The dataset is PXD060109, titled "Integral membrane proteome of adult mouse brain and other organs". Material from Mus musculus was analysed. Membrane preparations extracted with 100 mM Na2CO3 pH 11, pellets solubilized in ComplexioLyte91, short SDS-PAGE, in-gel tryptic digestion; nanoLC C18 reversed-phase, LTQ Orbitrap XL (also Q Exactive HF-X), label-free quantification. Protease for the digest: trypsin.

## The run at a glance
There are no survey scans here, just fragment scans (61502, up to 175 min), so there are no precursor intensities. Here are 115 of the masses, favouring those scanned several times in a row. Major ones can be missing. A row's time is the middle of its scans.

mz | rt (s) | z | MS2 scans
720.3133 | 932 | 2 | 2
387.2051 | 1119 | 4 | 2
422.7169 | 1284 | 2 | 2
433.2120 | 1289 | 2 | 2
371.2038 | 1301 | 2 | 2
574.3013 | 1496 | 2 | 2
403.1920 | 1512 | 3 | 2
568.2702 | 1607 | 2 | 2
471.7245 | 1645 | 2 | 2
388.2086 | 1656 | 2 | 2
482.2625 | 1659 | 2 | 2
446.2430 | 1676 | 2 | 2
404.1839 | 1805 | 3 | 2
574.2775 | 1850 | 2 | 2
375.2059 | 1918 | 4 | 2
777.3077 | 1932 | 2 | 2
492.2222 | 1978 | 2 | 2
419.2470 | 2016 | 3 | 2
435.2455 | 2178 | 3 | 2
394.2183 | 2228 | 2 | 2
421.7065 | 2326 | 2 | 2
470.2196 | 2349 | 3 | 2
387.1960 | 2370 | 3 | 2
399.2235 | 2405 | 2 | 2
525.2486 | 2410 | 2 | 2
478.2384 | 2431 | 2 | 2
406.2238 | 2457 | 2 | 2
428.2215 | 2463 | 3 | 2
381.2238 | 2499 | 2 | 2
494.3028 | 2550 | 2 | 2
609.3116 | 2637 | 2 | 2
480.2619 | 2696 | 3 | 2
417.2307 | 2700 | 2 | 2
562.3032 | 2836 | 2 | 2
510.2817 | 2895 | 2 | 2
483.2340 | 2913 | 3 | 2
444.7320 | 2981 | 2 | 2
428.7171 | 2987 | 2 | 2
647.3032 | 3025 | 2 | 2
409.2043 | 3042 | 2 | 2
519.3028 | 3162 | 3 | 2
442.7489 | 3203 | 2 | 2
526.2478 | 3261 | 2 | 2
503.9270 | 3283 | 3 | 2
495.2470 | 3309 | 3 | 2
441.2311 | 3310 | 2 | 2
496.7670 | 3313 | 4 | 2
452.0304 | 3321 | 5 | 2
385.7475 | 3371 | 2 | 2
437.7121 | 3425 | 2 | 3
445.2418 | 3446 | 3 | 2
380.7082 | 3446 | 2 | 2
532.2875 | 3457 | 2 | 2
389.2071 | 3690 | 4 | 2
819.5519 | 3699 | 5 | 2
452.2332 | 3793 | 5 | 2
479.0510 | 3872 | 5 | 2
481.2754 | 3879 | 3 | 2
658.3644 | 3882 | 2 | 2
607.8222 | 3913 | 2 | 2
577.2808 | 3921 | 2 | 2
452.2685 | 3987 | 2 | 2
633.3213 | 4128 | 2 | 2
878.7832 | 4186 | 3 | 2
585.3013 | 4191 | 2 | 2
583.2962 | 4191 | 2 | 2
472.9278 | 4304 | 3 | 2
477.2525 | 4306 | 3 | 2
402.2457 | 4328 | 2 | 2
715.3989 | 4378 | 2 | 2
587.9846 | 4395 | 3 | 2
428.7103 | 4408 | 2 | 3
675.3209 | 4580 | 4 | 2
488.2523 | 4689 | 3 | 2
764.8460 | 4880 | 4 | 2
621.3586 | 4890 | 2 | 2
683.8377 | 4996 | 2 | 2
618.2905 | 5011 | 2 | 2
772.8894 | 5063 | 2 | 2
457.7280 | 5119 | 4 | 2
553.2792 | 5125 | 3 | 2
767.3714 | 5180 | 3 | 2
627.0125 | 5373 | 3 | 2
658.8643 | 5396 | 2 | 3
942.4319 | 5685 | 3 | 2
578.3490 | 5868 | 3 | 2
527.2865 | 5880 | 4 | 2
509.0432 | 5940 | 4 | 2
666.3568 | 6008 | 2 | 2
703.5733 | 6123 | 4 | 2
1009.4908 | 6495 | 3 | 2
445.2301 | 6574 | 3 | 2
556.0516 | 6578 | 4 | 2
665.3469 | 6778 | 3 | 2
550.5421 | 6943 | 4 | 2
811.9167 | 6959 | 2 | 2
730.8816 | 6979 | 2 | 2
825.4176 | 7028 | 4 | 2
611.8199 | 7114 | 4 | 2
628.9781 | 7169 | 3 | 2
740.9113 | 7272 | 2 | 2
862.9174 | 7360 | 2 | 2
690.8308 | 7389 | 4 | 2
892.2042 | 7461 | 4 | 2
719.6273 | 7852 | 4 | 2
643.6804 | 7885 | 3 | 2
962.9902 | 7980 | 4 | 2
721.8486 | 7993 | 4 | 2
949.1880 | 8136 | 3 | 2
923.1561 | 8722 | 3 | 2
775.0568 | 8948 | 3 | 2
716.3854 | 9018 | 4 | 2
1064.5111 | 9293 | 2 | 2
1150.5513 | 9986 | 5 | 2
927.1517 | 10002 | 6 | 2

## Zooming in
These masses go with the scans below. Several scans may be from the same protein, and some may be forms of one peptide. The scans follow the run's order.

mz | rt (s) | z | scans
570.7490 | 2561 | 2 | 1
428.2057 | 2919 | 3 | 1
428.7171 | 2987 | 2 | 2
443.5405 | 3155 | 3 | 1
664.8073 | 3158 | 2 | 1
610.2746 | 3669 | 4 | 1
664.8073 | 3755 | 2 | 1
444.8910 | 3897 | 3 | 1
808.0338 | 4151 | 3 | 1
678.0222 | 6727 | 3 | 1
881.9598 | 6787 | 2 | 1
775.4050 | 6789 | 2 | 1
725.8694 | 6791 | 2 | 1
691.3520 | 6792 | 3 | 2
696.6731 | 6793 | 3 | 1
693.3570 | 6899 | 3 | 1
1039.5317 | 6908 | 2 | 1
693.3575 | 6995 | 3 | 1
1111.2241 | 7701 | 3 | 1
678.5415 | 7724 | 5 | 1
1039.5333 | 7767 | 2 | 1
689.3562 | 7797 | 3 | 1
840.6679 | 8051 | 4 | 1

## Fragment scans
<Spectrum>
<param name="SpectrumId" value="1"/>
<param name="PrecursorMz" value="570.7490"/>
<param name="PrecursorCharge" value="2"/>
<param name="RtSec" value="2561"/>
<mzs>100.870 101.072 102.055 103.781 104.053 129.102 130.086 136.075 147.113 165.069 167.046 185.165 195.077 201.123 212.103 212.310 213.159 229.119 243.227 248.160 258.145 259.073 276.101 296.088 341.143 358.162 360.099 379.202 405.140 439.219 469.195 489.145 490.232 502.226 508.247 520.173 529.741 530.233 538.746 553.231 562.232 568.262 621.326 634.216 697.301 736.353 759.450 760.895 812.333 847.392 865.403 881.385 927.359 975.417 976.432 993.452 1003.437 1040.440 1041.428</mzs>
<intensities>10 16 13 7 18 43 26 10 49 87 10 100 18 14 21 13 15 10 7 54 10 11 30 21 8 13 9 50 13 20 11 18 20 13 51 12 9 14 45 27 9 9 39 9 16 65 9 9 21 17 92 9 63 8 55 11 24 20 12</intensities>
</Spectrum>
Shortlist: {"M[+15.9949]QEDIEMTK": 0.99}
Matched peaks: 101.072 = Imm-Q | 102.055 = Imm-E | 104.053 = Imm-M | 129.102 = y1-H2O | 130.086 = y1-NH3 | 147.113 = y1 | 201.123 = int DI-CO | 212.103 = b2-CH4SO | 229.119 = int DI | 248.160 = y2 | 259.073 = b2-NH3 | 276.101 = b2 | 341.143 = b3-CH4SO | 358.162 = int EDI | 379.202 = y3 | 405.140 = b3 | 490.232 = y4-H2O | 508.247 = y4 | 520.173 = b4 | 538.746 = p-CH4SO²⁺ | 562.232 = p-NH3²⁺ | 621.326 = y5 | 736.353 = y6 | 847.392 = y7-H2O | 865.403 = y7 | 976.432 = y8-NH3 | 993.452 = y8

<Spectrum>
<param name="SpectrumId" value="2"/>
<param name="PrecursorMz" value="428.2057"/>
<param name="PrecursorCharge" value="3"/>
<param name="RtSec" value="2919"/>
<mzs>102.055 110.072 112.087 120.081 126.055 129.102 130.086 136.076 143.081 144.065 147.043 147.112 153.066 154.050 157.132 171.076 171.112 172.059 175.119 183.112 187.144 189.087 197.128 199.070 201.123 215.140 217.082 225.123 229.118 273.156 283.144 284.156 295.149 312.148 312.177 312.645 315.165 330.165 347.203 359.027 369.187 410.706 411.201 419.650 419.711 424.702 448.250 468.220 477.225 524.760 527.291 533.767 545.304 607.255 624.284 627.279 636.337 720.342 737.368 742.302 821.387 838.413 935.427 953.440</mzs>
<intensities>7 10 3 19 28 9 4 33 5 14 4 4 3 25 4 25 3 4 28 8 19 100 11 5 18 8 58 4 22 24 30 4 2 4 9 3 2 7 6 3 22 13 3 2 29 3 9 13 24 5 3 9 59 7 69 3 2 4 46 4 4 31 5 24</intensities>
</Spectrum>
Shortlist: {"SELDTID[-18.0106]SQHR": 0.60, "SELDTIDS[-18.0106]QHR": 0.30}
Localization is not certain.
Matched peaks for the leading candidate: 102.055 = Imm-E | 110.072 = Imm-H | 112.087 = Imm-R-NH3 | 175.119 = y1 | 187.144 = int TI-CO | 189.087 = a2 | 197.128 = int TI-H2O | 199.070 = b2-H2O | 201.123 = int LD-CO | 215.140 = int TI | 217.082 = b2 | 229.118 = int LD | 295.149 = y2-NH3 | 312.177 = y2 | 312.645 = y5²⁺ | 330.165 = b3 | 369.187 = y6²⁺ | 410.706 = y7-H2O²⁺ | 411.201 = y7-NH3²⁺ | 419.711 = y7²⁺ | 468.220 = y8-H2O²⁺ | 477.225 = y8²⁺ | 524.760 = y9-H2O²⁺ | 533.767 = y9²⁺ | 607.255 = y5-NH3 | 624.284 = y5 | 720.342 = y6-NH3 | 737.368 = y6 | 821.387 = y7-NH3 | 838.413 = y7 | 935.427 = y8-H2O | 953.440 = y8

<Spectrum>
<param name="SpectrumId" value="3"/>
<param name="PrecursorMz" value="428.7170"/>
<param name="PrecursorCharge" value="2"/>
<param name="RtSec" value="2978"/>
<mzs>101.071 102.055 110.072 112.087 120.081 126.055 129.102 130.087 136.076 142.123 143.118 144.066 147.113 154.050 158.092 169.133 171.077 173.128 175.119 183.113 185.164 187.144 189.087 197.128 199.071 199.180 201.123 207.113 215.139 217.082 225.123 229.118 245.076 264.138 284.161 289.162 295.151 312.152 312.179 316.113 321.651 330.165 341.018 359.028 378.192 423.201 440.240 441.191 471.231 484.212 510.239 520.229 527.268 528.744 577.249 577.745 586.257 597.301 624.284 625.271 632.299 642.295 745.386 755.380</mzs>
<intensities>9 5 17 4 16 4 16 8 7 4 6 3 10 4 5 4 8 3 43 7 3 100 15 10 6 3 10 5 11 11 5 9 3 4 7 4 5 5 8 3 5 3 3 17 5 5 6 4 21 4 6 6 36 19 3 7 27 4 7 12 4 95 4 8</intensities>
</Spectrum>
Shortlist: {"TIDSQHR": 0.99}
Matched peaks: 101.071 = Imm-Q | 110.072 = Imm-H | 112.087 = Imm-R-NH3 | 158.092 = y1-NH3 | 175.119 = y1 | 187.144 = a2 | 197.128 = b2-H2O | 201.123 = int ID-CO | 215.139 = b2 | 229.118 = int ID | 264.138 = y4²⁺ | 295.151 = y2-NH3 | 312.152 = b3-H2O | 312.179 = y2 | 321.651 = y5²⁺ | 330.165 = b3 | 378.192 = y6²⁺ | 440.240 = y3 | 510.239 = y4-NH3 | 527.268 = y4 | 624.284 = y5-H2O | 625.271 = y5-NH3 | 642.295 = y5 | 755.380 = y6

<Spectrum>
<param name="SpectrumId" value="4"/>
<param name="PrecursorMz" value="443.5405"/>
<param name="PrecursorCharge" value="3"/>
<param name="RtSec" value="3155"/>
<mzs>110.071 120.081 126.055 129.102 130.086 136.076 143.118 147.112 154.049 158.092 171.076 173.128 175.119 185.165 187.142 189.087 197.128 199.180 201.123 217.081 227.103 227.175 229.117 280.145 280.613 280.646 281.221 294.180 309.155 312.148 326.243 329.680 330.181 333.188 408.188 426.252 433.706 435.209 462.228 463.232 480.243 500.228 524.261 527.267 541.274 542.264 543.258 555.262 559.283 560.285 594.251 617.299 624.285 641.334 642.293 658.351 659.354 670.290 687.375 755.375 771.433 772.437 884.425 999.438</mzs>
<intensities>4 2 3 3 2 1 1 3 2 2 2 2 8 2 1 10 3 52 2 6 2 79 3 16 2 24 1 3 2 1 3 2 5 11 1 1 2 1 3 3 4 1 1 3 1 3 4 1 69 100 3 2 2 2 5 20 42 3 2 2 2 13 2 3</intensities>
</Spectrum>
Shortlist: {"SELDT[+27.9949]IDSQHR": 0.40}
Matched peaks: 110.071 = Imm-H | 158.092 = y1-NH3 | 175.119 = y1 | 189.087 = a2 | 217.081 = b2 | 433.706 = y7-H2O²⁺ | 500.228 = y8²⁺ | 527.267 = y4 | 624.285 = y5-H2O | 642.293 = y5 | 755.375 = y6 | 884.425 = y7 | 999.438 = y8

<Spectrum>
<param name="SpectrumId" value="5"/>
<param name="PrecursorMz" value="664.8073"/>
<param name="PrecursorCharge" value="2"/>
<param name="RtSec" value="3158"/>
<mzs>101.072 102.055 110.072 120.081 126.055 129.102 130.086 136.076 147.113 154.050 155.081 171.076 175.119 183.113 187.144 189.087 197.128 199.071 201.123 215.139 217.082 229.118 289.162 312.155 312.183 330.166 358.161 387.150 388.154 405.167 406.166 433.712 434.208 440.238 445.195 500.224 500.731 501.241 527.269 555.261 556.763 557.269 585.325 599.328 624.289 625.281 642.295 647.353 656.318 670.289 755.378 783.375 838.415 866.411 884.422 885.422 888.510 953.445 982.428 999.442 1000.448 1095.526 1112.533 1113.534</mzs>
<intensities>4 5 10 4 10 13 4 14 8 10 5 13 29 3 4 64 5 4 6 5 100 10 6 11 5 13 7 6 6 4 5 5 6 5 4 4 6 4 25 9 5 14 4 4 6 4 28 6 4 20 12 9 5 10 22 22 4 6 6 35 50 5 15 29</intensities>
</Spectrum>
Against scan 3, the neutral mass is about 472.18 Da heavier. The peaks in common include scan 3's y1, y3, y4, y5 and y6. Moved by the same mass, divided by the ion's charge: scan 3's y4²⁺ to 500.224 (y8²⁺ here).
Shortlist: {"SELDT[+27.9949]IDSQHR": 0.80, "SELDTIDS[+27.9949]QHR": 0.05}
Localization is not certain.
Matched peaks for the leading candidate: 101.072 = Imm-Q | 102.055 = Imm-E | 110.072 = Imm-H | 175.119 = y1 | 189.087 = a2 | 199.071 = b2-H2O | 201.123 = int LD-CO | 217.082 = b2 | 229.118 = int LD | 312.155 = b3-H2O | 330.166 = b3 | 358.161 = int ELD | 433.712 = y7-H2O²⁺ | 440.238 = y3 | 445.195 = b4 | 500.224 = y8²⁺ | 527.269 = y4 | 624.289 = y5-H2O | 642.295 = y5 | 755.378 = y6 | 866.411 = y7-H2O | 884.422 = y7 | 885.422 = y7 M+1 | 982.428 = y8-NH3 | 999.442 = y8 | 1112.533 = y9

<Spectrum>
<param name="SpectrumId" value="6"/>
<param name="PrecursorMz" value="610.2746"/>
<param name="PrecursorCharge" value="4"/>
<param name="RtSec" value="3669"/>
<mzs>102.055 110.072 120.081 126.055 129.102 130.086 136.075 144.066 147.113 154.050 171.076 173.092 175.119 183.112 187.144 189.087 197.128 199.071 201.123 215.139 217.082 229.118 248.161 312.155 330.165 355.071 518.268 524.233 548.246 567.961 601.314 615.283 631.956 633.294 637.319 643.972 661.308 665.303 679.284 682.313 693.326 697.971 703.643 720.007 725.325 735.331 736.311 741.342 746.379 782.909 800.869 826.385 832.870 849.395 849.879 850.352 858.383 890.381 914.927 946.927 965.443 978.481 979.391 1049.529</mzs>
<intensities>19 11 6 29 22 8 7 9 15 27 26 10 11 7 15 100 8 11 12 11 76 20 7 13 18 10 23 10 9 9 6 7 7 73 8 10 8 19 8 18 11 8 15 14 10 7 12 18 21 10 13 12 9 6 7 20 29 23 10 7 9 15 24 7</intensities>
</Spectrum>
Shortlist: {"SELDTIDSQHRM[+15.9949]QEDIEM[+15.9949]TK": 0.99}
Matched peaks: 102.055 = Imm-E | 110.072 = Imm-H | 129.102 = y1-H2O | 130.086 = y1-NH3 | 147.113 = y1 | 187.144 = int TI-CO | 189.087 = a2 | 197.128 = int TI-H2O | 199.071 = b2-H2O | 201.123 = int LD-CO | 215.139 = int TI | 217.082 = b2 | 229.118 = int LD | 248.161 = y2 | 312.155 = b3-H2O | 330.165 = b3 | 524.233 = y4 | 633.294 = b11-NH3²⁺ | 637.319 = y5 | 665.303 = y16³⁺ | 693.326 = y11-CH4SO²⁺ | 703.643 = y17³⁺ | 725.325 = y11²⁺ | 741.342 = y18³⁺ | 800.869 = y13-CH4SO²⁺ | 832.870 = y13²⁺ | 858.383 = y14-CH4SO²⁺ | 890.381 = y14²⁺ | 914.927 = y15-CH4SO²⁺ | 946.927 = y15²⁺

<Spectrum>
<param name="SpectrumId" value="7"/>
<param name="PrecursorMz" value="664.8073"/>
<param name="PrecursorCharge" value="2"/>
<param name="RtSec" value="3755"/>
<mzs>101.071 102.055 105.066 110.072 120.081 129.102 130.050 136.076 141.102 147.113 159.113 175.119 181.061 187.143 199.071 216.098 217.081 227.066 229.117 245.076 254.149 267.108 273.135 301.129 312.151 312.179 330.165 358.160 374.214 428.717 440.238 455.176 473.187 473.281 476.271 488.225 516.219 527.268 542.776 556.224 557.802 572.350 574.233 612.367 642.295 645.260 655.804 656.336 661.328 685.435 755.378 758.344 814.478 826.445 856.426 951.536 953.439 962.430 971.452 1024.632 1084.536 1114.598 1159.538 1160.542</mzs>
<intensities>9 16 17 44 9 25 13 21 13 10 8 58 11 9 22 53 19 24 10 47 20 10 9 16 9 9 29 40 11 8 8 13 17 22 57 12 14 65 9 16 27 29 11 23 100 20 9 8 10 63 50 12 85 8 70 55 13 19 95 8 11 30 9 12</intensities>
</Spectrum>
Relative to scan 3, the neutral mass is about 472.18 Da heavier. Recurring here: scan 3's y1, y2, y3, y4, y5 and y6.
Shortlist: {"[+27.9949]-SELDTIDSQHR": 0.80, "S[+27.9949]ELDTIDSQHR": 0.10}
Localization is not certain.
Matched peaks for the leading candidate: 101.071 = Imm-Q | 102.055 = Imm-E | 110.072 = Imm-H | 175.119 = y1 | 216.098 = int SQ | 217.081 = a2 | 227.066 = b2-H2O | 229.117 = int LD | 245.076 = b2 | 312.179 = y2 | 330.165 = a3 | 358.160 = b3 | 428.717 = y7²⁺ | 440.238 = y3 | 455.176 = b4-H2O | 473.187 = b4 | 527.268 = y4 | 542.776 = y9²⁺ | 556.224 = b5-H2O | 574.233 = b5 | 642.295 = y5 | 655.804 = p-H2O²⁺ | 755.378 = y6 | 856.426 = y7 | 953.439 = y8-H2O | 971.452 = y8 | 1084.536 = y9

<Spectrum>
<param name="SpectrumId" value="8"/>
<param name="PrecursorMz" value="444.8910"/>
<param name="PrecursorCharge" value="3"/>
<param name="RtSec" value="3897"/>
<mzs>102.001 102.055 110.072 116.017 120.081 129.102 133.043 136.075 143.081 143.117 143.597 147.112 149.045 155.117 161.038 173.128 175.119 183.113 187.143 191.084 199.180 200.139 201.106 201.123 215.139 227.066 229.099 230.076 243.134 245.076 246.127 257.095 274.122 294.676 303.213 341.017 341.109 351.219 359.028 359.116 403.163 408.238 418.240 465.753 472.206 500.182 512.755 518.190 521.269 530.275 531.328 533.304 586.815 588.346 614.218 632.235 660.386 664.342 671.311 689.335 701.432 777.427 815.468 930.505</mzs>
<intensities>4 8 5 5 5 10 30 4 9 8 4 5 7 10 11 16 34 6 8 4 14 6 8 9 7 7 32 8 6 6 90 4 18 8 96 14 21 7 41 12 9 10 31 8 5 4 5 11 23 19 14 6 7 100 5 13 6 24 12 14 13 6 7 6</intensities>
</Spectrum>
Shortlist: {"C[+57.0215]LEDNLGIDKR": 0.99}
Matched peaks: 102.055 = Imm-E | 133.043 = a1 | 143.597 = y2-NH3²⁺ | 175.119 = y1 | 215.139 = int LE-CO | 227.066 = int ED-H2O | 230.076 = int DN | 243.134 = int LE | 245.076 = int ED | 246.127 = a2 | 274.122 = b2 | 294.676 = y5²⁺ | 303.213 = y2 | 341.109 = int EDN-H2O | 351.219 = y6²⁺ | 359.116 = int EDN | 403.163 = b3 | 408.238 = y7²⁺ | 418.240 = y3 | 465.753 = y8²⁺ | 472.206 = int LEDN | 500.182 = b4-H2O | 518.190 = b4 | 521.269 = y9-H2O²⁺ | 530.275 = y9²⁺ | 531.328 = y4 | 586.815 = y10²⁺ | 588.346 = y5 | 614.218 = b5-H2O | 632.235 = b5 | 701.432 = y6 | 815.468 = y7 | 930.505 = y8

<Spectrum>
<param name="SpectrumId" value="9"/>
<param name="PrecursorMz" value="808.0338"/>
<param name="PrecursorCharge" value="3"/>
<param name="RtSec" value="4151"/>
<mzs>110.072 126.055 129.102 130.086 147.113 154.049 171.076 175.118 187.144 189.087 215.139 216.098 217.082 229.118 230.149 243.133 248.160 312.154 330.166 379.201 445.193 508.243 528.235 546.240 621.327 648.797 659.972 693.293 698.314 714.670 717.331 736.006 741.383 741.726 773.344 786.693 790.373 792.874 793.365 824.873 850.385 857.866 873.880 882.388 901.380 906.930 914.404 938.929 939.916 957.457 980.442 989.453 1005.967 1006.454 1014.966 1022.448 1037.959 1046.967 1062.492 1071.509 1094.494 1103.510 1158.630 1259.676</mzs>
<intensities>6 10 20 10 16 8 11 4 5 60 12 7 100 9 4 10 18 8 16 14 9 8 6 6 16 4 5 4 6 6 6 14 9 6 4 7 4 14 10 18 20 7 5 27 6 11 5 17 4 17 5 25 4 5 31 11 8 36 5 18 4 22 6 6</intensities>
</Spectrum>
Compared with scan 6, this peptide measures about 15.99 Da lighter. Shared peaks include that scan's b2, b3, y1 and y2. Shifted by that mass, divided by the ion's charge: scan 6's y4 to 508.243, y5 to 621.327, y11²⁺ to 717.331, y13²⁺ to 824.873, y14²⁺ to 882.388.
Shortlist: {"SELDTIDSQHRM[+15.9949]QEDIEMTK": 0.99}
Matched peaks: 110.072 = Imm-H | 129.102 = y1-H2O | 130.086 = y1-NH3 | 147.113 = y1 | 187.144 = int TI-CO | 189.087 = a2 | 215.139 = int TI | 216.098 = int SQ | 217.082 = b2 | 229.118 = int LD | 230.149 = y2-H2O | 243.133 = int EL | 248.160 = y2 | 312.154 = b3-H2O | 330.166 = b3 | 379.201 = y3 | 445.193 = b4 | 508.243 = y4 | 546.240 = b5 | 621.327 = y5 | 648.797 = y10²⁺ | 698.314 = y17³⁺ | 717.331 = y11²⁺ | 736.006 = y18³⁺ | 792.874 = y13-CH4SO²⁺ | 824.873 = y13²⁺ | 850.385 = y14-CH4SO²⁺ | 873.880 = y14-NH3²⁺ | 882.388 = y14²⁺ | 901.380 = b15²⁺ | 906.930 = y15-CH4SO²⁺ | 938.929 = y15²⁺ | 980.442 = y16-H2O²⁺ | 1014.966 = y17-CH4SO²⁺ | 1022.448 = b17²⁺ | 1037.959 = y17-H2O²⁺ | 1046.967 = y17²⁺ | 1071.509 = y18-CH4SO²⁺ | 1094.494 = y18-H2O²⁺ | 1103.510 = y18²⁺

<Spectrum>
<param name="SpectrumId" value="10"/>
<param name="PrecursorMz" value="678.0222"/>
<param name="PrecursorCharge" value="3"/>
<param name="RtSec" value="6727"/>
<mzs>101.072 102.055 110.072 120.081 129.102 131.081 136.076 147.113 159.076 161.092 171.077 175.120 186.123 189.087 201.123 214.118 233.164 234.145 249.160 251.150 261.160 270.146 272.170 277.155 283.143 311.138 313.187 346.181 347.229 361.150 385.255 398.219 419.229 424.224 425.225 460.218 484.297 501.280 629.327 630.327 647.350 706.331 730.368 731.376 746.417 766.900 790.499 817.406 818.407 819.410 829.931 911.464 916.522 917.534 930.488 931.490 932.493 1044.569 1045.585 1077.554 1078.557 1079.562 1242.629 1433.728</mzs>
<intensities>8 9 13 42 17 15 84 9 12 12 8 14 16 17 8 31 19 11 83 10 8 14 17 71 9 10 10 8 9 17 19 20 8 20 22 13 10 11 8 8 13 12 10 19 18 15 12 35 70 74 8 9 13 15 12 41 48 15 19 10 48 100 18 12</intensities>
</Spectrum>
Shortlist: {"TSVNVVGD[-18.0106]SFGAGIVYHLSK": 0.45, "TSVNVVGDS[-18.0106]FGAGIVYHLSK": 0.25, "T[-18.0106]SVNVVGDSFGAGIVYHLSK": 0.10, "TS[-18.0106]VNVVGDSFGAGIVYHLSK": 0.10}
Localization is not certain.
Matched peaks for the leading candidate: 110.072 = Imm-H | 120.081 = Imm-F | 129.102 = y1-H2O | 136.076 = Imm-Y | 147.113 = y1 | 161.092 = a2 | 171.077 = b2-H2O | 189.087 = b2 | 234.145 = y2 | 270.146 = b3-H2O | 313.187 = int VNV | 347.229 = y3 | 630.327 = y5-NH3 | 647.350 = y5 | 746.417 = y6 | 916.522 = y8

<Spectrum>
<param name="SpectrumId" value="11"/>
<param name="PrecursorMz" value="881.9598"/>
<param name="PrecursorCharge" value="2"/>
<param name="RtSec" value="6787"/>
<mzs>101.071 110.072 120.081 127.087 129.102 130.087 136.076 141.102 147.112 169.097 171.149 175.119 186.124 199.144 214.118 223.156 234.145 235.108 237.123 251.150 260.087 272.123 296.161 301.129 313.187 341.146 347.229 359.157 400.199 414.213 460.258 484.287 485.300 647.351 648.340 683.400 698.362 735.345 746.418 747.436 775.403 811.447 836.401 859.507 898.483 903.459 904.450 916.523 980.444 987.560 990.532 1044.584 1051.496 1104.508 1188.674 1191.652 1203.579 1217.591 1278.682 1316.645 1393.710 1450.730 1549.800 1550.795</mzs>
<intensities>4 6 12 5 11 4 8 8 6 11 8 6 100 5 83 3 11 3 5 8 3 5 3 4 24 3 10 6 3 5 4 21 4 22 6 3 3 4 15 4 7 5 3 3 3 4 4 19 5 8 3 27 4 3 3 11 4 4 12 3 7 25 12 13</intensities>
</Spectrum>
Shortlist: {"NVVGDSFGAGIVYHLSK": 0.99}
Matched peaks: 110.072 = Imm-H | 120.081 = Imm-F | 129.102 = y1-H2O | 130.087 = y1-NH3 | 136.076 = Imm-Y | 147.112 = y1 | 171.149 = int VV-CO | 186.124 = a2 | 199.144 = int VV | 214.118 = b2 | 223.156 = int HL-CO | 234.145 = y2 | 235.108 = int SF | 251.150 = int HL | 260.087 = int GDS | 272.123 = int VGD | 296.161 = b3-NH3 | 301.129 = int YH | 313.187 = b3 | 347.229 = y3 | 359.157 = int VGDS | 400.199 = int VYH | 414.213 = int YHL | 484.287 = y4 | 647.351 = y5 | 746.418 = y6 | 775.403 = y15²⁺ | 859.507 = y7 | 916.523 = y8 | 987.560 = y9 | 1044.584 = y10 | 1191.652 = y11 | 1278.682 = y12 | 1393.710 = y13 | 1450.730 = y14 | 1549.800 = y15 | 1550.795 = y15 M+1

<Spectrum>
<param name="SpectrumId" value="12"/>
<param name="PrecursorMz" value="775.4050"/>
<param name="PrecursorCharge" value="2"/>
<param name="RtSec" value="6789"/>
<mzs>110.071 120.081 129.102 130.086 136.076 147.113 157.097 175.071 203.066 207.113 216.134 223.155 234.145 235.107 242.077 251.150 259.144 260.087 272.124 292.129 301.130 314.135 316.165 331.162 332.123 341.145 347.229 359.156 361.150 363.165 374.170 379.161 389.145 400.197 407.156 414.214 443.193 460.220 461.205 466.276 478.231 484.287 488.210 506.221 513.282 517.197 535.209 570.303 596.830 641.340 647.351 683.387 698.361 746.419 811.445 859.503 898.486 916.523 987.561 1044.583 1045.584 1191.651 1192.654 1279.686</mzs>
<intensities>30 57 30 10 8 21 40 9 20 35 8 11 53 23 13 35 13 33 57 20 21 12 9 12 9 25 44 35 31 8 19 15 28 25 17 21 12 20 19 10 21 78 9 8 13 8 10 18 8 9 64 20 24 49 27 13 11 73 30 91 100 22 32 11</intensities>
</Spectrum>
Relative to scan 11, the neutral mass is about 213.11 Da lighter. Recurring here: that scan's y4, y5, y6, y7, y8, y9, y10 and y11.
Shortlist: {"VGDSFGAGIVYHLSK": 0.99}
Matched peaks: 110.071 = Imm-H | 120.081 = Imm-F | 129.102 = a2 | 130.086 = y1-NH3 | 136.076 = Imm-Y | 147.113 = y1 | 157.097 = b2 | 175.071 = int DS-CO | 203.066 = int DS | 207.113 = int SF-CO | 216.134 = y2-H2O | 223.155 = int HL-CO | 234.145 = y2 | 235.107 = int SF | 242.077 = int GDS-H2O | 251.150 = int HL | 260.087 = int GDS | 272.124 = b3 | 292.129 = int SFG | 301.130 = int YH | 331.162 = a4 | 341.145 = b4-H2O | 347.229 = y3 | 359.156 = b4 | 363.165 = int SFGA | 400.197 = int VYH | 407.156 = int GDSF | 414.214 = int YHL | 466.276 = y4-H2O | 478.231 = a5 | 484.287 = y4 | 488.210 = b5-H2O | 506.221 = b5 | 513.282 = int IVYH | 647.351 = y5 | 746.419 = y6 | 859.503 = y7 | 916.523 = y8 | 987.561 = y9 | 1044.583 = y10 | 1045.584 = y10 M+1 | 1191.651 = y11 | 1192.654 = y11 M+1

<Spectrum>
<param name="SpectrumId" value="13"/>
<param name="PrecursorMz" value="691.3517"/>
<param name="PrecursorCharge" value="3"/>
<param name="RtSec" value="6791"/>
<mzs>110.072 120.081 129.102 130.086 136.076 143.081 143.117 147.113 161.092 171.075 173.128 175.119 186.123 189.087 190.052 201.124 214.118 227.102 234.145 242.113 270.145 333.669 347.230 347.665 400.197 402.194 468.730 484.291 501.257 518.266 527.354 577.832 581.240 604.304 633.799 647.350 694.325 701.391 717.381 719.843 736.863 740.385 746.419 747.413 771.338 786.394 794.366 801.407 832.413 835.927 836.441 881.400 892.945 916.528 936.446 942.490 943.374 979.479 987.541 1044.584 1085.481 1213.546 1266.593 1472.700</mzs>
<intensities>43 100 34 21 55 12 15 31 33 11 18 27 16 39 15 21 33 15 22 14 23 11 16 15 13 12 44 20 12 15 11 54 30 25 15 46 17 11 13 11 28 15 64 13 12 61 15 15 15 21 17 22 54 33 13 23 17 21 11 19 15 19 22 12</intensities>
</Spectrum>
Against scan 11, this peptide measures about 309.13 Da heavier. Recurring here: that scan's y1, y2, y3, y4, y5, y6, y8 and y10.
Shortlist: {"TSVNVVGDSFGAGIVYHLSK with a sodium ion in place of a proton (+21.982 Da); the site is not settled": 0.90}
Matched peaks: 110.072 = Imm-H | 120.081 = Imm-F | 129.102 = y1-H2O | 130.086 = y1-NH3 | 136.076 = Imm-Y | 147.113 = y1 | 161.092 = a2 | 171.075 = b2-H2O | 173.128 = int LS-CO | 186.123 = int VN-CO | 189.087 = b2 | 201.124 = int LS | 214.118 = int VN | 234.145 = y2 | 270.145 = b3-H2O | 347.230 = y3 | 400.197 = int VYH | 402.194 = b4 | 484.291 = y4 | 501.257 = b5 | 647.350 = y5 | 736.863 = y14²⁺ | 746.419 = y6 | 786.394 = y15²⁺ | 794.366 = b8 | 835.927 = y16²⁺ | 881.400 = b9 | 892.945 = y17²⁺ | 916.528 = y8 | 942.490 = y18²⁺ | 1044.584 = y10 | 1085.481 = b11 | 1213.546 = b13 | 1472.700 = y14

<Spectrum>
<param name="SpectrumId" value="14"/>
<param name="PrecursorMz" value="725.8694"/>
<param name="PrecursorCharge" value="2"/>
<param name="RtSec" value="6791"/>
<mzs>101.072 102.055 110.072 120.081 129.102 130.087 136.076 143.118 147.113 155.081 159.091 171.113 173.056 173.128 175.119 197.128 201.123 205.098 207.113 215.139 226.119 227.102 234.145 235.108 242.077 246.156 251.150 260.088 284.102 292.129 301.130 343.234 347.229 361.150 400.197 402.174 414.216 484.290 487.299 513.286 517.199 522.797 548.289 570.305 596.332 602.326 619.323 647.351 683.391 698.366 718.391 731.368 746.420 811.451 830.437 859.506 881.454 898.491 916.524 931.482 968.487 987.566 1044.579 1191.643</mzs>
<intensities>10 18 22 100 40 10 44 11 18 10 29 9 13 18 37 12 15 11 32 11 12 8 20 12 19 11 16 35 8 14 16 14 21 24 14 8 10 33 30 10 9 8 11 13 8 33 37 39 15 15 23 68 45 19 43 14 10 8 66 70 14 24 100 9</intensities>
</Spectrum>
Relative to scan 12, this peptide measures about 99.07 Da lighter. Shared peaks include that scan's y4, y5, y6, y7, y8, y9, y10 and y11. Moved by the same mass: scan 12's b3 to 173.056 (b2 here), b4 to 260.088 (b3 here).
Shortlist: {"GDSFGAGIVYHLSK": 0.99}
Matched peaks: 110.072 = Imm-H | 120.081 = Imm-F | 129.102 = y1-H2O | 130.087 = y1-NH3 | 136.076 = Imm-Y | 143.118 = int GI-CO | 147.113 = y1 | 171.113 = int GI | 173.056 = b2 | 173.128 = int LS-CO | 201.123 = int LS | 205.098 = int FG | 207.113 = int SF-CO | 234.145 = y2 | 235.108 = int SF | 242.077 = b3-H2O | 251.150 = int HL | 260.088 = b3 | 292.129 = int SFG | 301.130 = int YH | 347.229 = y3 | 400.197 = int VYH | 414.216 = int YHL | 484.290 = y4 | 513.286 = int IVYH | 517.199 = b6-H2O | 522.797 = y10²⁺ | 596.332 = y11²⁺ | 647.351 = y5 | 746.420 = y6 | 859.506 = y7 | 916.524 = y8 | 987.566 = y9 | 1044.579 = y10 | 1191.643 = y11

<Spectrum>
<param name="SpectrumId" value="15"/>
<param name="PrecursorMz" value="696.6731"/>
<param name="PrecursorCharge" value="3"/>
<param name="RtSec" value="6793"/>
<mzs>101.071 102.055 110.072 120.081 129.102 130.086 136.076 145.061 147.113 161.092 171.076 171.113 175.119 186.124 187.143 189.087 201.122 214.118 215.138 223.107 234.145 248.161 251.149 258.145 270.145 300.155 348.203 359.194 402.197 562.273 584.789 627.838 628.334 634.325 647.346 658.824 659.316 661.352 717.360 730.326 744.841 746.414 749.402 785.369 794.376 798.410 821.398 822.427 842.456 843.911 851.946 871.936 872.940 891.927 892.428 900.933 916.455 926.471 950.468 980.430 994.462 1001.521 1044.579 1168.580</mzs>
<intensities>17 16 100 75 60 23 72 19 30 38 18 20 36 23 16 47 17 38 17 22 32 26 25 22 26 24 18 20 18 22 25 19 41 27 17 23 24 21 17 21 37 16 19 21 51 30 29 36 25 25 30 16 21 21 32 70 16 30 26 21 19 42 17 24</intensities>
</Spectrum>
Compared with scan 13, this peptide measures about 15.96 Da heavier. Recurring here: scan 13's b2, b4, y1, y2, y5, y6 and y10. Moved by the same mass, divided by the ion's charge: that scan's y14²⁺ to 744.841, y15²⁺ to 794.376, y16²⁺ to 843.911, y17²⁺ to 900.933, y18²⁺ to 950.468.
Shortlist: {"TSVNVVGDSFGAGIVYHLSK with a calcium ion in place of two protons (+37.947 Da) (unlocalised)": 0.90}
Matched peaks: 110.072 = Imm-H | 120.081 = Imm-F | 129.102 = y1-H2O | 130.086 = y1-NH3 | 136.076 = Imm-Y | 147.113 = y1 | 161.092 = a2 | 171.076 = b2-H2O | 171.113 = int GI | 186.124 = int VN-CO | 189.087 = b2 | 201.122 = int LS | 214.118 = int VN | 234.145 = y2 | 251.149 = int HL | 270.145 = b3-H2O | 402.197 = b4 | 647.346 = y5 | 744.841 = y14²⁺ | 746.414 = y6 | 785.369 = y15-H2O²⁺ | 794.376 = y15²⁺ | 843.911 = y16²⁺ | 891.927 = y17-H2O²⁺ | 892.428 = y17-NH3²⁺ | 900.933 = y17²⁺ | 950.468 = y18²⁺ | 1044.579 = y10

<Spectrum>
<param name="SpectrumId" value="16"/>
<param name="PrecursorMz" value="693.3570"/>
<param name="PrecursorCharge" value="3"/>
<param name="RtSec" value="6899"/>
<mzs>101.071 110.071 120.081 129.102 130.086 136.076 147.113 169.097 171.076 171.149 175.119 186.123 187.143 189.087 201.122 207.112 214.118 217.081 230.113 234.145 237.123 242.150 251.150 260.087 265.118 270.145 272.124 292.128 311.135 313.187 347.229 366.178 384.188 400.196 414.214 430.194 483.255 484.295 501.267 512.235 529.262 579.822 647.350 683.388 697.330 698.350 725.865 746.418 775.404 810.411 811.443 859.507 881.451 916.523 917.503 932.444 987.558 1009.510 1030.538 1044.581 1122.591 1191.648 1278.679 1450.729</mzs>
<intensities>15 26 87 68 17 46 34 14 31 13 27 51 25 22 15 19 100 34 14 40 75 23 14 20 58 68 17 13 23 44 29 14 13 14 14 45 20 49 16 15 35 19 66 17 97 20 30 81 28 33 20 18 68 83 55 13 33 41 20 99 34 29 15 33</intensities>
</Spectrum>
Shortlist: {"[+27.9949]-TSVNVVGDSFGAGIVYHLSK": 0.30, "TS[+27.9949]VNVVGDSFGAGIVYHLSK": 0.10, "T[+27.9949]SVNVVGDSFGAGIVYHLSK": 0.05}
Localization is not certain.
Matched peaks for the leading candidate: 110.071 = Imm-H | 120.081 = Imm-F | 129.102 = y1-H2O | 130.086 = y1-NH3 | 136.076 = Imm-Y | 147.113 = y1 | 186.123 = int VN-CO | 189.087 = a2 | 201.122 = int LS | 214.118 = int VN | 217.081 = b2 | 234.145 = y2 | 242.150 = int AGI | 251.150 = int HL | 260.087 = int GDS | 272.124 = int VGD | 292.128 = int SFG | 313.187 = int VNV | 347.229 = y3 | 400.196 = int VYH | 414.214 = int YHL | 430.194 = b4 | 501.267 = a5 | 512.235 = b5-NH3 | 529.262 = b5 | 647.350 = y5 | 725.865 = y14²⁺ | 746.418 = y6 | 775.404 = y15²⁺ | 859.507 = y7 | 916.523 = y8 | 987.558 = y9 | 1044.581 = y10 | 1191.648 = y11 | 1278.679 = y12 | 1450.729 = y14

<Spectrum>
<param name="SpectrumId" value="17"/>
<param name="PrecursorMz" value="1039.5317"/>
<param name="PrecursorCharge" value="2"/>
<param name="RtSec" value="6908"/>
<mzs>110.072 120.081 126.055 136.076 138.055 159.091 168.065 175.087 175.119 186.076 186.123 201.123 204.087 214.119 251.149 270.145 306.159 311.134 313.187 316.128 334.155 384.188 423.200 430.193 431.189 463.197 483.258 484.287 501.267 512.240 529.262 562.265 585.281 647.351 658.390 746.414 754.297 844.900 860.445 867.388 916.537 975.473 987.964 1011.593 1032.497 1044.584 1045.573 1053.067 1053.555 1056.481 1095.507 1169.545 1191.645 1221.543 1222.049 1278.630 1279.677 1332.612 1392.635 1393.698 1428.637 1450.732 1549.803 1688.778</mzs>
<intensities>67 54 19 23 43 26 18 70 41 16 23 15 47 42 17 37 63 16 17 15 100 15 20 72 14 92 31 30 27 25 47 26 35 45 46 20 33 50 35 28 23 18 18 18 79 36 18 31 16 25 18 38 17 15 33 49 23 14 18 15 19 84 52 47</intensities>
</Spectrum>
Shortlist: {"[+27.9949]-TSVNVVGDSFGAGIVYHLSK": 0.35, "TS[+27.9949]VNVVGDSFGAGIVYHLSK": 0.30, "T[+27.9949]SVNVVGDSFGAGIVYHLSK": 0.15}
Localization is not certain.
Matched peaks for the leading candidate: 110.072 = Imm-H | 120.081 = Imm-F | 136.076 = Imm-Y | 313.187 = int VNV | 430.193 = b4 | 484.287 = y4 | 501.267 = a5 | 512.240 = b5-NH3 | 529.262 = b5 | 647.351 = y5 | 746.414 = y6 | 1044.584 = y10 | 1191.645 = y11 | 1393.698 = y13 | 1450.732 = y14 | 1549.803 = y15

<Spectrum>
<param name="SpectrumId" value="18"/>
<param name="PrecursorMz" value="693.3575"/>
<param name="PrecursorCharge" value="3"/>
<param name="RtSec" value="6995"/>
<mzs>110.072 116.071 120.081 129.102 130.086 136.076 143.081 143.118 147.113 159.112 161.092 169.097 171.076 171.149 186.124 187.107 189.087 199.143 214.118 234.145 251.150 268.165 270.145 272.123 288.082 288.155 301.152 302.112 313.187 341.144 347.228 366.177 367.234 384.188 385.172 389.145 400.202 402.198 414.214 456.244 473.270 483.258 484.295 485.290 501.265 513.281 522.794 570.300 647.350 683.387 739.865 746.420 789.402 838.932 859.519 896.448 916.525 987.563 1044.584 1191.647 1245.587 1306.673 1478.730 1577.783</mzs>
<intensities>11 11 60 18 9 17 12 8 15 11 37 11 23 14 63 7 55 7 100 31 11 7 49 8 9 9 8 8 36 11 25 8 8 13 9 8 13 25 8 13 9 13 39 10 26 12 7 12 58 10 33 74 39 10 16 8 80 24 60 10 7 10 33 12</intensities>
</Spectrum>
Against scan 13, the neutral mass is about 6.02 Da heavier. Recurring here: that scan's b5, y1, y2, y3, y5, y6, y8 and y10. Moved by the same mass, divided by the ion's charge: that scan's y14 to 1478.730, y14²⁺ to 739.865, y15²⁺ to 789.402, y16²⁺ to 838.932.
Shortlist: {"TSVNVVGDS[+27.9949]FGAGIVYHLSK": 0.90}
Matched peaks: 110.072 = Imm-H | 120.081 = Imm-F | 129.102 = y1-H2O | 130.086 = y1-NH3 | 136.076 = Imm-Y | 147.113 = y1 | 159.112 = int SV-CO | 161.092 = a2 | 169.097 = int SV-H2O | 171.076 = b2-H2O | 171.149 = int VV-CO | 186.124 = int VN-CO | 187.107 = int SV | 189.087 = b2 | 199.143 = int VV | 214.118 = int VN | 234.145 = y2 | 251.150 = int HL | 270.145 = b3-H2O | 272.123 = int VGD | 288.082 = int GDS[+27.9949] | 288.155 = b3 | 301.152 = int SVN | 313.187 = int VNV | 347.228 = y3 | 384.188 = b4-H2O | 385.172 = b4-NH3 | 402.198 = b4 | 414.214 = int YHL | 473.270 = a5 | 483.258 = b5-H2O | 501.265 = b5 | 513.281 = int IVYH | 522.794 = y10²⁺ | 647.350 = y5 | 739.865 = y14²⁺ | 746.420 = y6 | 789.402 = y15²⁺ | 838.932 = y16²⁺ | 916.525 = y8 | 987.563 = y9 | 1044.584 = y10 | 1191.647 = y11 | 1306.673 = y12 | 1478.730 = y14 | 1577.783 = y15

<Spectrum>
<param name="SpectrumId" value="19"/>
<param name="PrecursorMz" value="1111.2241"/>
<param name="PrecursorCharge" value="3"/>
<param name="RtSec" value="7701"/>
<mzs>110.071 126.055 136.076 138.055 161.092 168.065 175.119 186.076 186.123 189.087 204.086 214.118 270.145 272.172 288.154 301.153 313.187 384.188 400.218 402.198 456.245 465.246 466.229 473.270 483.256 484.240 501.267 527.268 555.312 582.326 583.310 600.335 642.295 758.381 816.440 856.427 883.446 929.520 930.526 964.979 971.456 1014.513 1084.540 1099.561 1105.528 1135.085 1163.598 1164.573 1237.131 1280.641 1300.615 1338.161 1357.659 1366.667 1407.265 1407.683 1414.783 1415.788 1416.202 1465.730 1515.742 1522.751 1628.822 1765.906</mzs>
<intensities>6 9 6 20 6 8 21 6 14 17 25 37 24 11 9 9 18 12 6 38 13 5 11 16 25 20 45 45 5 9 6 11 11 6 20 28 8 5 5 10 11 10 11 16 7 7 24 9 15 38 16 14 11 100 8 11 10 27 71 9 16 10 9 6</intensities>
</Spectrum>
Against scan 3, this peptide measures about 2475.23 Da heavier. The peaks in common include scan 3's y1, y4 and y5.
Shortlist: {"TSVNVVGDSFGAGIVYHLSKSELDTIDSQHR": 0.99}
Matched peaks: 110.071 = Imm-H | 136.076 = Imm-Y | 161.092 = a2 | 175.119 = y1 | 186.123 = int VN-CO | 189.087 = b2 | 214.118 = int VN | 270.145 = b3-H2O | 288.154 = b3 | 301.153 = int SVN | 313.187 = int VNV | 384.188 = b4-H2O | 400.218 = int SVNV | 402.198 = b4 | 473.270 = a5 | 483.256 = b5-H2O | 484.240 = b5-NH3 | 501.267 = b5 | 527.268 = y4 | 582.326 = b6-H2O | 583.310 = b6-NH3 | 600.335 = b6 | 642.295 = y5 | 758.381 = y13²⁺ | 856.427 = y7 | 883.446 = y15²⁺ | 964.979 = y16²⁺ | 971.456 = y8 | 1014.513 = y17²⁺ | 1084.540 = y9 | 1099.561 = y19²⁺ | 1135.085 = y20²⁺ | 1163.598 = y21²⁺ | 1237.131 = y22²⁺ | 1280.641 = y23²⁺ | 1300.615 = y11 | 1338.161 = y24²⁺ | 1357.659 = y25-H2O²⁺ | 1366.667 = y25²⁺ | 1407.683 = y26-NH3²⁺ | 1416.202 = y26²⁺ | 1465.730 = y27²⁺ | 1515.742 = y13 | 1522.751 = y28²⁺ | 1628.822 = y14

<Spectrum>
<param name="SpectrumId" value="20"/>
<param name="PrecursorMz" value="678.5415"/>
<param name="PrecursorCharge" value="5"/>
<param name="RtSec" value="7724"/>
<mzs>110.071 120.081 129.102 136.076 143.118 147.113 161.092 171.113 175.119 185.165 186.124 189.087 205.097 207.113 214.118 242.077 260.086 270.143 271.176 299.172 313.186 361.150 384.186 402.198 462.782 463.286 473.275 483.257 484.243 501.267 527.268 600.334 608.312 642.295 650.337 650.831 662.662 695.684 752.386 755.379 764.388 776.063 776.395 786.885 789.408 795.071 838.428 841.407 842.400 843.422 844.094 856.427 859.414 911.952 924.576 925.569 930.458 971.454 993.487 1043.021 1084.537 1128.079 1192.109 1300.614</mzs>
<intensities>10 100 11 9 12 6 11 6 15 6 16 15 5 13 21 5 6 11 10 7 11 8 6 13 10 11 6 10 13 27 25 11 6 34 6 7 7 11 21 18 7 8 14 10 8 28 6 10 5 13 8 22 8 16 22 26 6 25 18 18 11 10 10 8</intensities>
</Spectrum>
Relative to scan 19, this peptide measures about 57.02 Da heavier. Recurring here: scan 19's b6, y1, y4, y5, y7, y8, y9 and y11. Shifted by that mass, divided by the ion's charge: scan 19's y13²⁺ to 786.885, y15²⁺ to 911.952, y16²⁺ to 993.487, y17²⁺ to 1043.021, y19²⁺ to 1128.079.
Shortlist: {"TSVNVVGDSFGAGIVYHLSK[+57.0215]SELDTIDSQHR": 0.70}
Matched peaks: 110.071 = Imm-H | 120.081 = Imm-F | 136.076 = Imm-Y | 143.118 = int GI-CO | 161.092 = a2 | 171.113 = int GI | 175.119 = y1 | 186.124 = int VN-CO | 189.087 = b2 | 205.097 = int FG | 214.118 = int VN | 242.077 = int GDS-H2O | 260.086 = int GDS | 270.143 = b3-H2O | 299.172 = int GAGI | 313.186 = int VNV | 384.186 = b4-H2O | 402.198 = b4 | 473.275 = a5 | 483.257 = b5-H2O | 484.243 = b5-NH3 | 501.267 = b5 | 527.268 = y4 | 600.334 = b6 | 608.312 = y15³⁺ | 642.295 = y5 | 662.662 = y16³⁺ | 695.684 = y17³⁺ | 752.386 = y19³⁺ | 755.379 = y6 | 776.063 = y20³⁺ | 776.395 = y20³⁺ M+1 | 786.885 = y13²⁺ | 795.071 = y21³⁺ | 841.407 = b9-H2O | 843.422 = y14²⁺ | 844.094 = y22³⁺ | 856.427 = y7 | 859.414 = b9 | 911.952 = y15²⁺ | 930.458 = y25³⁺ | 971.454 = y8 | 993.487 = y16²⁺ | 1043.021 = y17²⁺ | 1084.537 = y9 | 1128.079 = y19²⁺ | 1192.109 = y21²⁺ | 1300.614 = y11

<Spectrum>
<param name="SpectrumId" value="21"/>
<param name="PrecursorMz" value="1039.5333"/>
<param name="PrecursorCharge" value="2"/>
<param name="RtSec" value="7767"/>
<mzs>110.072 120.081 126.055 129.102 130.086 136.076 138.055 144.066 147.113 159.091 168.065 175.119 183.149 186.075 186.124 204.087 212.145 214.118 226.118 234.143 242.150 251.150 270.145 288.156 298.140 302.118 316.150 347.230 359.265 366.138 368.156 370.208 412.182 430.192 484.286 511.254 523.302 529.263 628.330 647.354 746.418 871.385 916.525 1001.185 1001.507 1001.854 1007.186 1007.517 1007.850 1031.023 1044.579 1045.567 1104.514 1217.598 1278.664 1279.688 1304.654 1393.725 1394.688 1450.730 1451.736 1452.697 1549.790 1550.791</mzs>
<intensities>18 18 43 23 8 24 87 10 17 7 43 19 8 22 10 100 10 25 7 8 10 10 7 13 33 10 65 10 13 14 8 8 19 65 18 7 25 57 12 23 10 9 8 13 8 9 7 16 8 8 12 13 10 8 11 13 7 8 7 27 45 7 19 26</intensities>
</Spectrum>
Same neutral mass as scan 18, in a different charge state, but 13 min later. A modification may sit on another residue here, which would move the fragments between the two sites. Shared peaks include that scan's y1, y2, y3, y5, y6, y8 and y10.
Shortlist: {"[+27.9949]-TSVNVVGDSFGAGIVYHLSK": 0.85}
Matched peaks: 110.072 = Imm-H | 120.081 = Imm-F | 129.102 = y1-H2O | 130.086 = y1-NH3 | 136.076 = Imm-Y | 147.113 = y1 | 186.124 = int VN-CO | 214.118 = int VN | 234.143 = y2 | 242.150 = int AGI | 251.150 = int HL | 288.156 = a3 | 298.140 = b3-H2O | 316.150 = b3 | 347.230 = y3 | 370.208 = int NVVG | 412.182 = b4-H2O | 430.192 = b4 | 484.286 = y4 | 511.254 = b5-H2O | 529.263 = b5 | 628.330 = b6 | 647.354 = y5 | 746.418 = y6 | 916.525 = y8 | 1031.023 = p-NH3²⁺ | 1044.579 = y10 | 1278.664 = y12 | 1393.725 = y13 | 1450.730 = y14 | 1451.736 = y14 M+1 | 1549.790 = y15 | 1550.791 = y15 M+1

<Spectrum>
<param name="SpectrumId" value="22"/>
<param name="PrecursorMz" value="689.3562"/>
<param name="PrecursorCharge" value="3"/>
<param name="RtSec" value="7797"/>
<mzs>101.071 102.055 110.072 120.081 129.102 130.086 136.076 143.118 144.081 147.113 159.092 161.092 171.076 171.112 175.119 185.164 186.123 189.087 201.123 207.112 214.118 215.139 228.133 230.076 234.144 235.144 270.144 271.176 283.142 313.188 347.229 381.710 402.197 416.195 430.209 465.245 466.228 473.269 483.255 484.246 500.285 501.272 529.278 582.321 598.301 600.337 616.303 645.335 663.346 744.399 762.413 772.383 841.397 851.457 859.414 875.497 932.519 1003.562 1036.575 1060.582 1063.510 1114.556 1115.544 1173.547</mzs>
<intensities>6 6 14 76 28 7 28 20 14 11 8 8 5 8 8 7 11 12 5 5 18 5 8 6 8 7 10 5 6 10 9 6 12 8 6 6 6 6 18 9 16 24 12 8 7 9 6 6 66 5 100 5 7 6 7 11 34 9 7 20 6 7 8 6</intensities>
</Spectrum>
Against scan 13, this peptide measures about 5.99 Da lighter. Shared peaks include scan 13's b2, b4, y1, y2 and y3.
Shortlist: {"TSVNVVGDSFGAGIVYH[+15.9949]LSK": 0.90}
Matched peaks: 110.072 = Imm-H | 120.081 = Imm-F | 129.102 = y1-H2O | 130.086 = y1-NH3 | 136.076 = Imm-Y | 143.118 = int GI-CO | 147.113 = y1 | 161.092 = a2 | 171.076 = b2-H2O | 171.112 = int GI | 186.123 = int VN-CO | 189.087 = b2 | 201.123 = int LS | 214.118 = int VN | 234.144 = y2 | 270.144 = b3-H2O | 313.188 = int VNV | 347.229 = y3 | 381.710 = y6²⁺ | 402.197 = b4 | 416.195 = int VYH[+15.9949] | 430.209 = int YH[+15.9949]L | 473.269 = a5 | 483.255 = b5-H2O | 484.246 = b5-NH3 | 500.285 = y4 | 501.272 = b5 | 529.278 = int IVYH[+15.9949] | 582.321 = b6-H2O | 600.337 = b6 | 645.335 = y5-H2O | 663.346 = y5 | 744.399 = y6-H2O | 762.413 = y6 | 772.383 = b8 | 841.397 = b9-H2O | 859.414 = b9 | 875.497 = y7 | 932.519 = y8 | 1003.562 = y9 | 1060.582 = y10 | 1063.510 = b11 | 1173.547 = b13-H2O

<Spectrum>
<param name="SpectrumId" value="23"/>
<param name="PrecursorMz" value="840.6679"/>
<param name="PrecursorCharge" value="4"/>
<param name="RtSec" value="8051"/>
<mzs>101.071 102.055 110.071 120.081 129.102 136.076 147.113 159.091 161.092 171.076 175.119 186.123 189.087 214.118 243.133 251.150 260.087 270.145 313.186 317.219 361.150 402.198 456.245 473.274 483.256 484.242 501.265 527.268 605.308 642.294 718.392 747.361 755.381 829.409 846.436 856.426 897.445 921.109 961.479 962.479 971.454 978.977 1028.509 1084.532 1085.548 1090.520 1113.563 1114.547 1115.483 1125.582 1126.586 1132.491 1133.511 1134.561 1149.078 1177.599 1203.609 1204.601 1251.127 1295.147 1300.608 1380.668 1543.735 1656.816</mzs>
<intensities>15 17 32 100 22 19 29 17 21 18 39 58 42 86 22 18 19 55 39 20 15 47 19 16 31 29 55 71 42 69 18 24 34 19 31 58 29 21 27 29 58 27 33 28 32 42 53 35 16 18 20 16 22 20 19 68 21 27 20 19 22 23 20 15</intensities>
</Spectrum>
Compared with scan 19, the neutral mass is about 27.99 Da heavier. The peaks in common include scan 19's b5, y1, y4, y5, y7, y8, y9 and y11. Moved by the same mass, divided by the ion's charge: scan 19's y13 to 1543.735, y14 to 1656.816, y15²⁺ to 897.445, y16²⁺ to 978.977, y17²⁺ to 1028.509.
Shortlist: {"TSVNVVGDSFGAGIVYHLS[+27.9949]KSELDTIDSQHR": 0.60, "TSVNVVGDSFGAGIVYHLSK[+27.9949]SELDTIDSQHR": 0.20}
Localization is not certain.
Matched peaks for the leading candidate: 101.071 = Imm-Q | 102.055 = Imm-E | 110.071 = Imm-H | 120.081 = Imm-F | 136.076 = Imm-Y | 161.092 = a2 | 171.076 = b2-H2O | 175.119 = y1 | 186.123 = int VN-CO | 189.087 = b2 | 214.118 = int VN | 243.133 = int EL | 251.150 = int HL | 260.087 = int GDS | 270.145 = b3-H2O | 313.186 = int VNV | 402.198 = b4 | 473.274 = a5 | 483.256 = b5-H2O | 484.242 = b5-NH3 | 501.265 = b5 | 527.268 = y4 | 642.294 = y5 | 755.381 = y6 | 856.426 = y7 | 897.445 = y15²⁺ | 971.454 = y8 | 978.977 = y16²⁺ | 1028.509 = y17²⁺ | 1084.532 = y9 | 1113.563 = y19²⁺ | 1149.078 = y20²⁺ | 1177.599 = y21²⁺ | 1251.127 = y22²⁺ | 1300.608 = y11 | 1380.668 = y25²⁺ | 1543.735 = y13 | 1656.816 = y14

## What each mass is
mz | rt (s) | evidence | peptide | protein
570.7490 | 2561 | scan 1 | M[+15.9949]QEDIEMTK | Slc1a2
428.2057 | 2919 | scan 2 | SELDTID[-18.0106]SQHR (site uncertain) | Slc1a2
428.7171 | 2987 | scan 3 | TIDSQHR | Slc1a2
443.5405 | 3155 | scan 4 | SELDT[+27.9949]IDSQHR (only a guess) | Slc1a2, if the peptide is right
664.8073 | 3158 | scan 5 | SELDT[+27.9949]IDSQHR (site uncertain) | Slc1a2
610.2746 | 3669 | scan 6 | SELDTIDSQHRM[+15.9949]QEDIEM[+15.9949]TK | Slc1a2
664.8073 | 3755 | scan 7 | [+27.9949]-SELDTIDSQHR (site uncertain) | Slc1a2
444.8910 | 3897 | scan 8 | C[+57.0215]LEDNLGIDKR | Slc1a2
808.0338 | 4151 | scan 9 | SELDTIDSQHRM[+15.9949]QEDIEMTK | Slc1a2
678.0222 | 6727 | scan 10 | TSVNVVGD[-18.0106]SFGAGIVYHLSK (site uncertain) | Slc1a2
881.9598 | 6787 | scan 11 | NVVGDSFGAGIVYHLSK | Slc1a2
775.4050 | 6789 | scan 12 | VGDSFGAGIVYHLSK | Slc1a2
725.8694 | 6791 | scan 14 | GDSFGAGIVYHLSK | Slc1a2
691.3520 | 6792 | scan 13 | TSVNVVGDSFGAGIVYHLSK + a sodium ion in place of a proton (+21.982 Da) (site open) | Slc1a2
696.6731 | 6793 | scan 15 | TSVNVVGDSFGAGIVYHLSK plus a calcium ion in place of two protons (+37.947 Da), site not determined | Slc1a2
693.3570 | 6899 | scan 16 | [+27.9949]-TSVNVVGDSFGAGIVYHLSK (only a guess) | Slc1a2, if the peptide is right
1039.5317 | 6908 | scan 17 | [+27.9949]-TSVNVVGDSFGAGIVYHLSK (only a guess) | Slc1a2, if the peptide is right
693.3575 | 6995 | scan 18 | TSVNVVGDS[+27.9949]FGAGIVYHLSK | Slc1a2
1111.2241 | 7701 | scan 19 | TSVNVVGDSFGAGIVYHLSKSELDTIDSQHR | Slc1a2
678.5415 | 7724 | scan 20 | TSVNVVGDSFGAGIVYHLSK[+57.0215]SELDTIDSQHR (uncertain) | Slc1a2, if the peptide is right
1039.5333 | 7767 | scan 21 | [+27.9949]-TSVNVVGDSFGAGIVYHLSK | Slc1a2
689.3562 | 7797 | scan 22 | TSVNVVGDSFGAGIVYH[+15.9949]LSK | Slc1a2
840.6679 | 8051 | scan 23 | TSVNVVGDSFGAGIVYHLS[+27.9949]KSELDTIDSQHR (site uncertain) | Slc1a2

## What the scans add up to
- Scans 1, 2, 3, 5, 6, 7, 8, 9, 10, 11, 12, 13, 14, 15, 18, 19, 21, 22 and 23: 10 peptides of Excitatory amino acid transporter 2 (Slc1a2, P43006). These scans cover residues 373-383 and 478-517 of its 572 residues. Scans 4, 16, 17 and 20 may belong here too.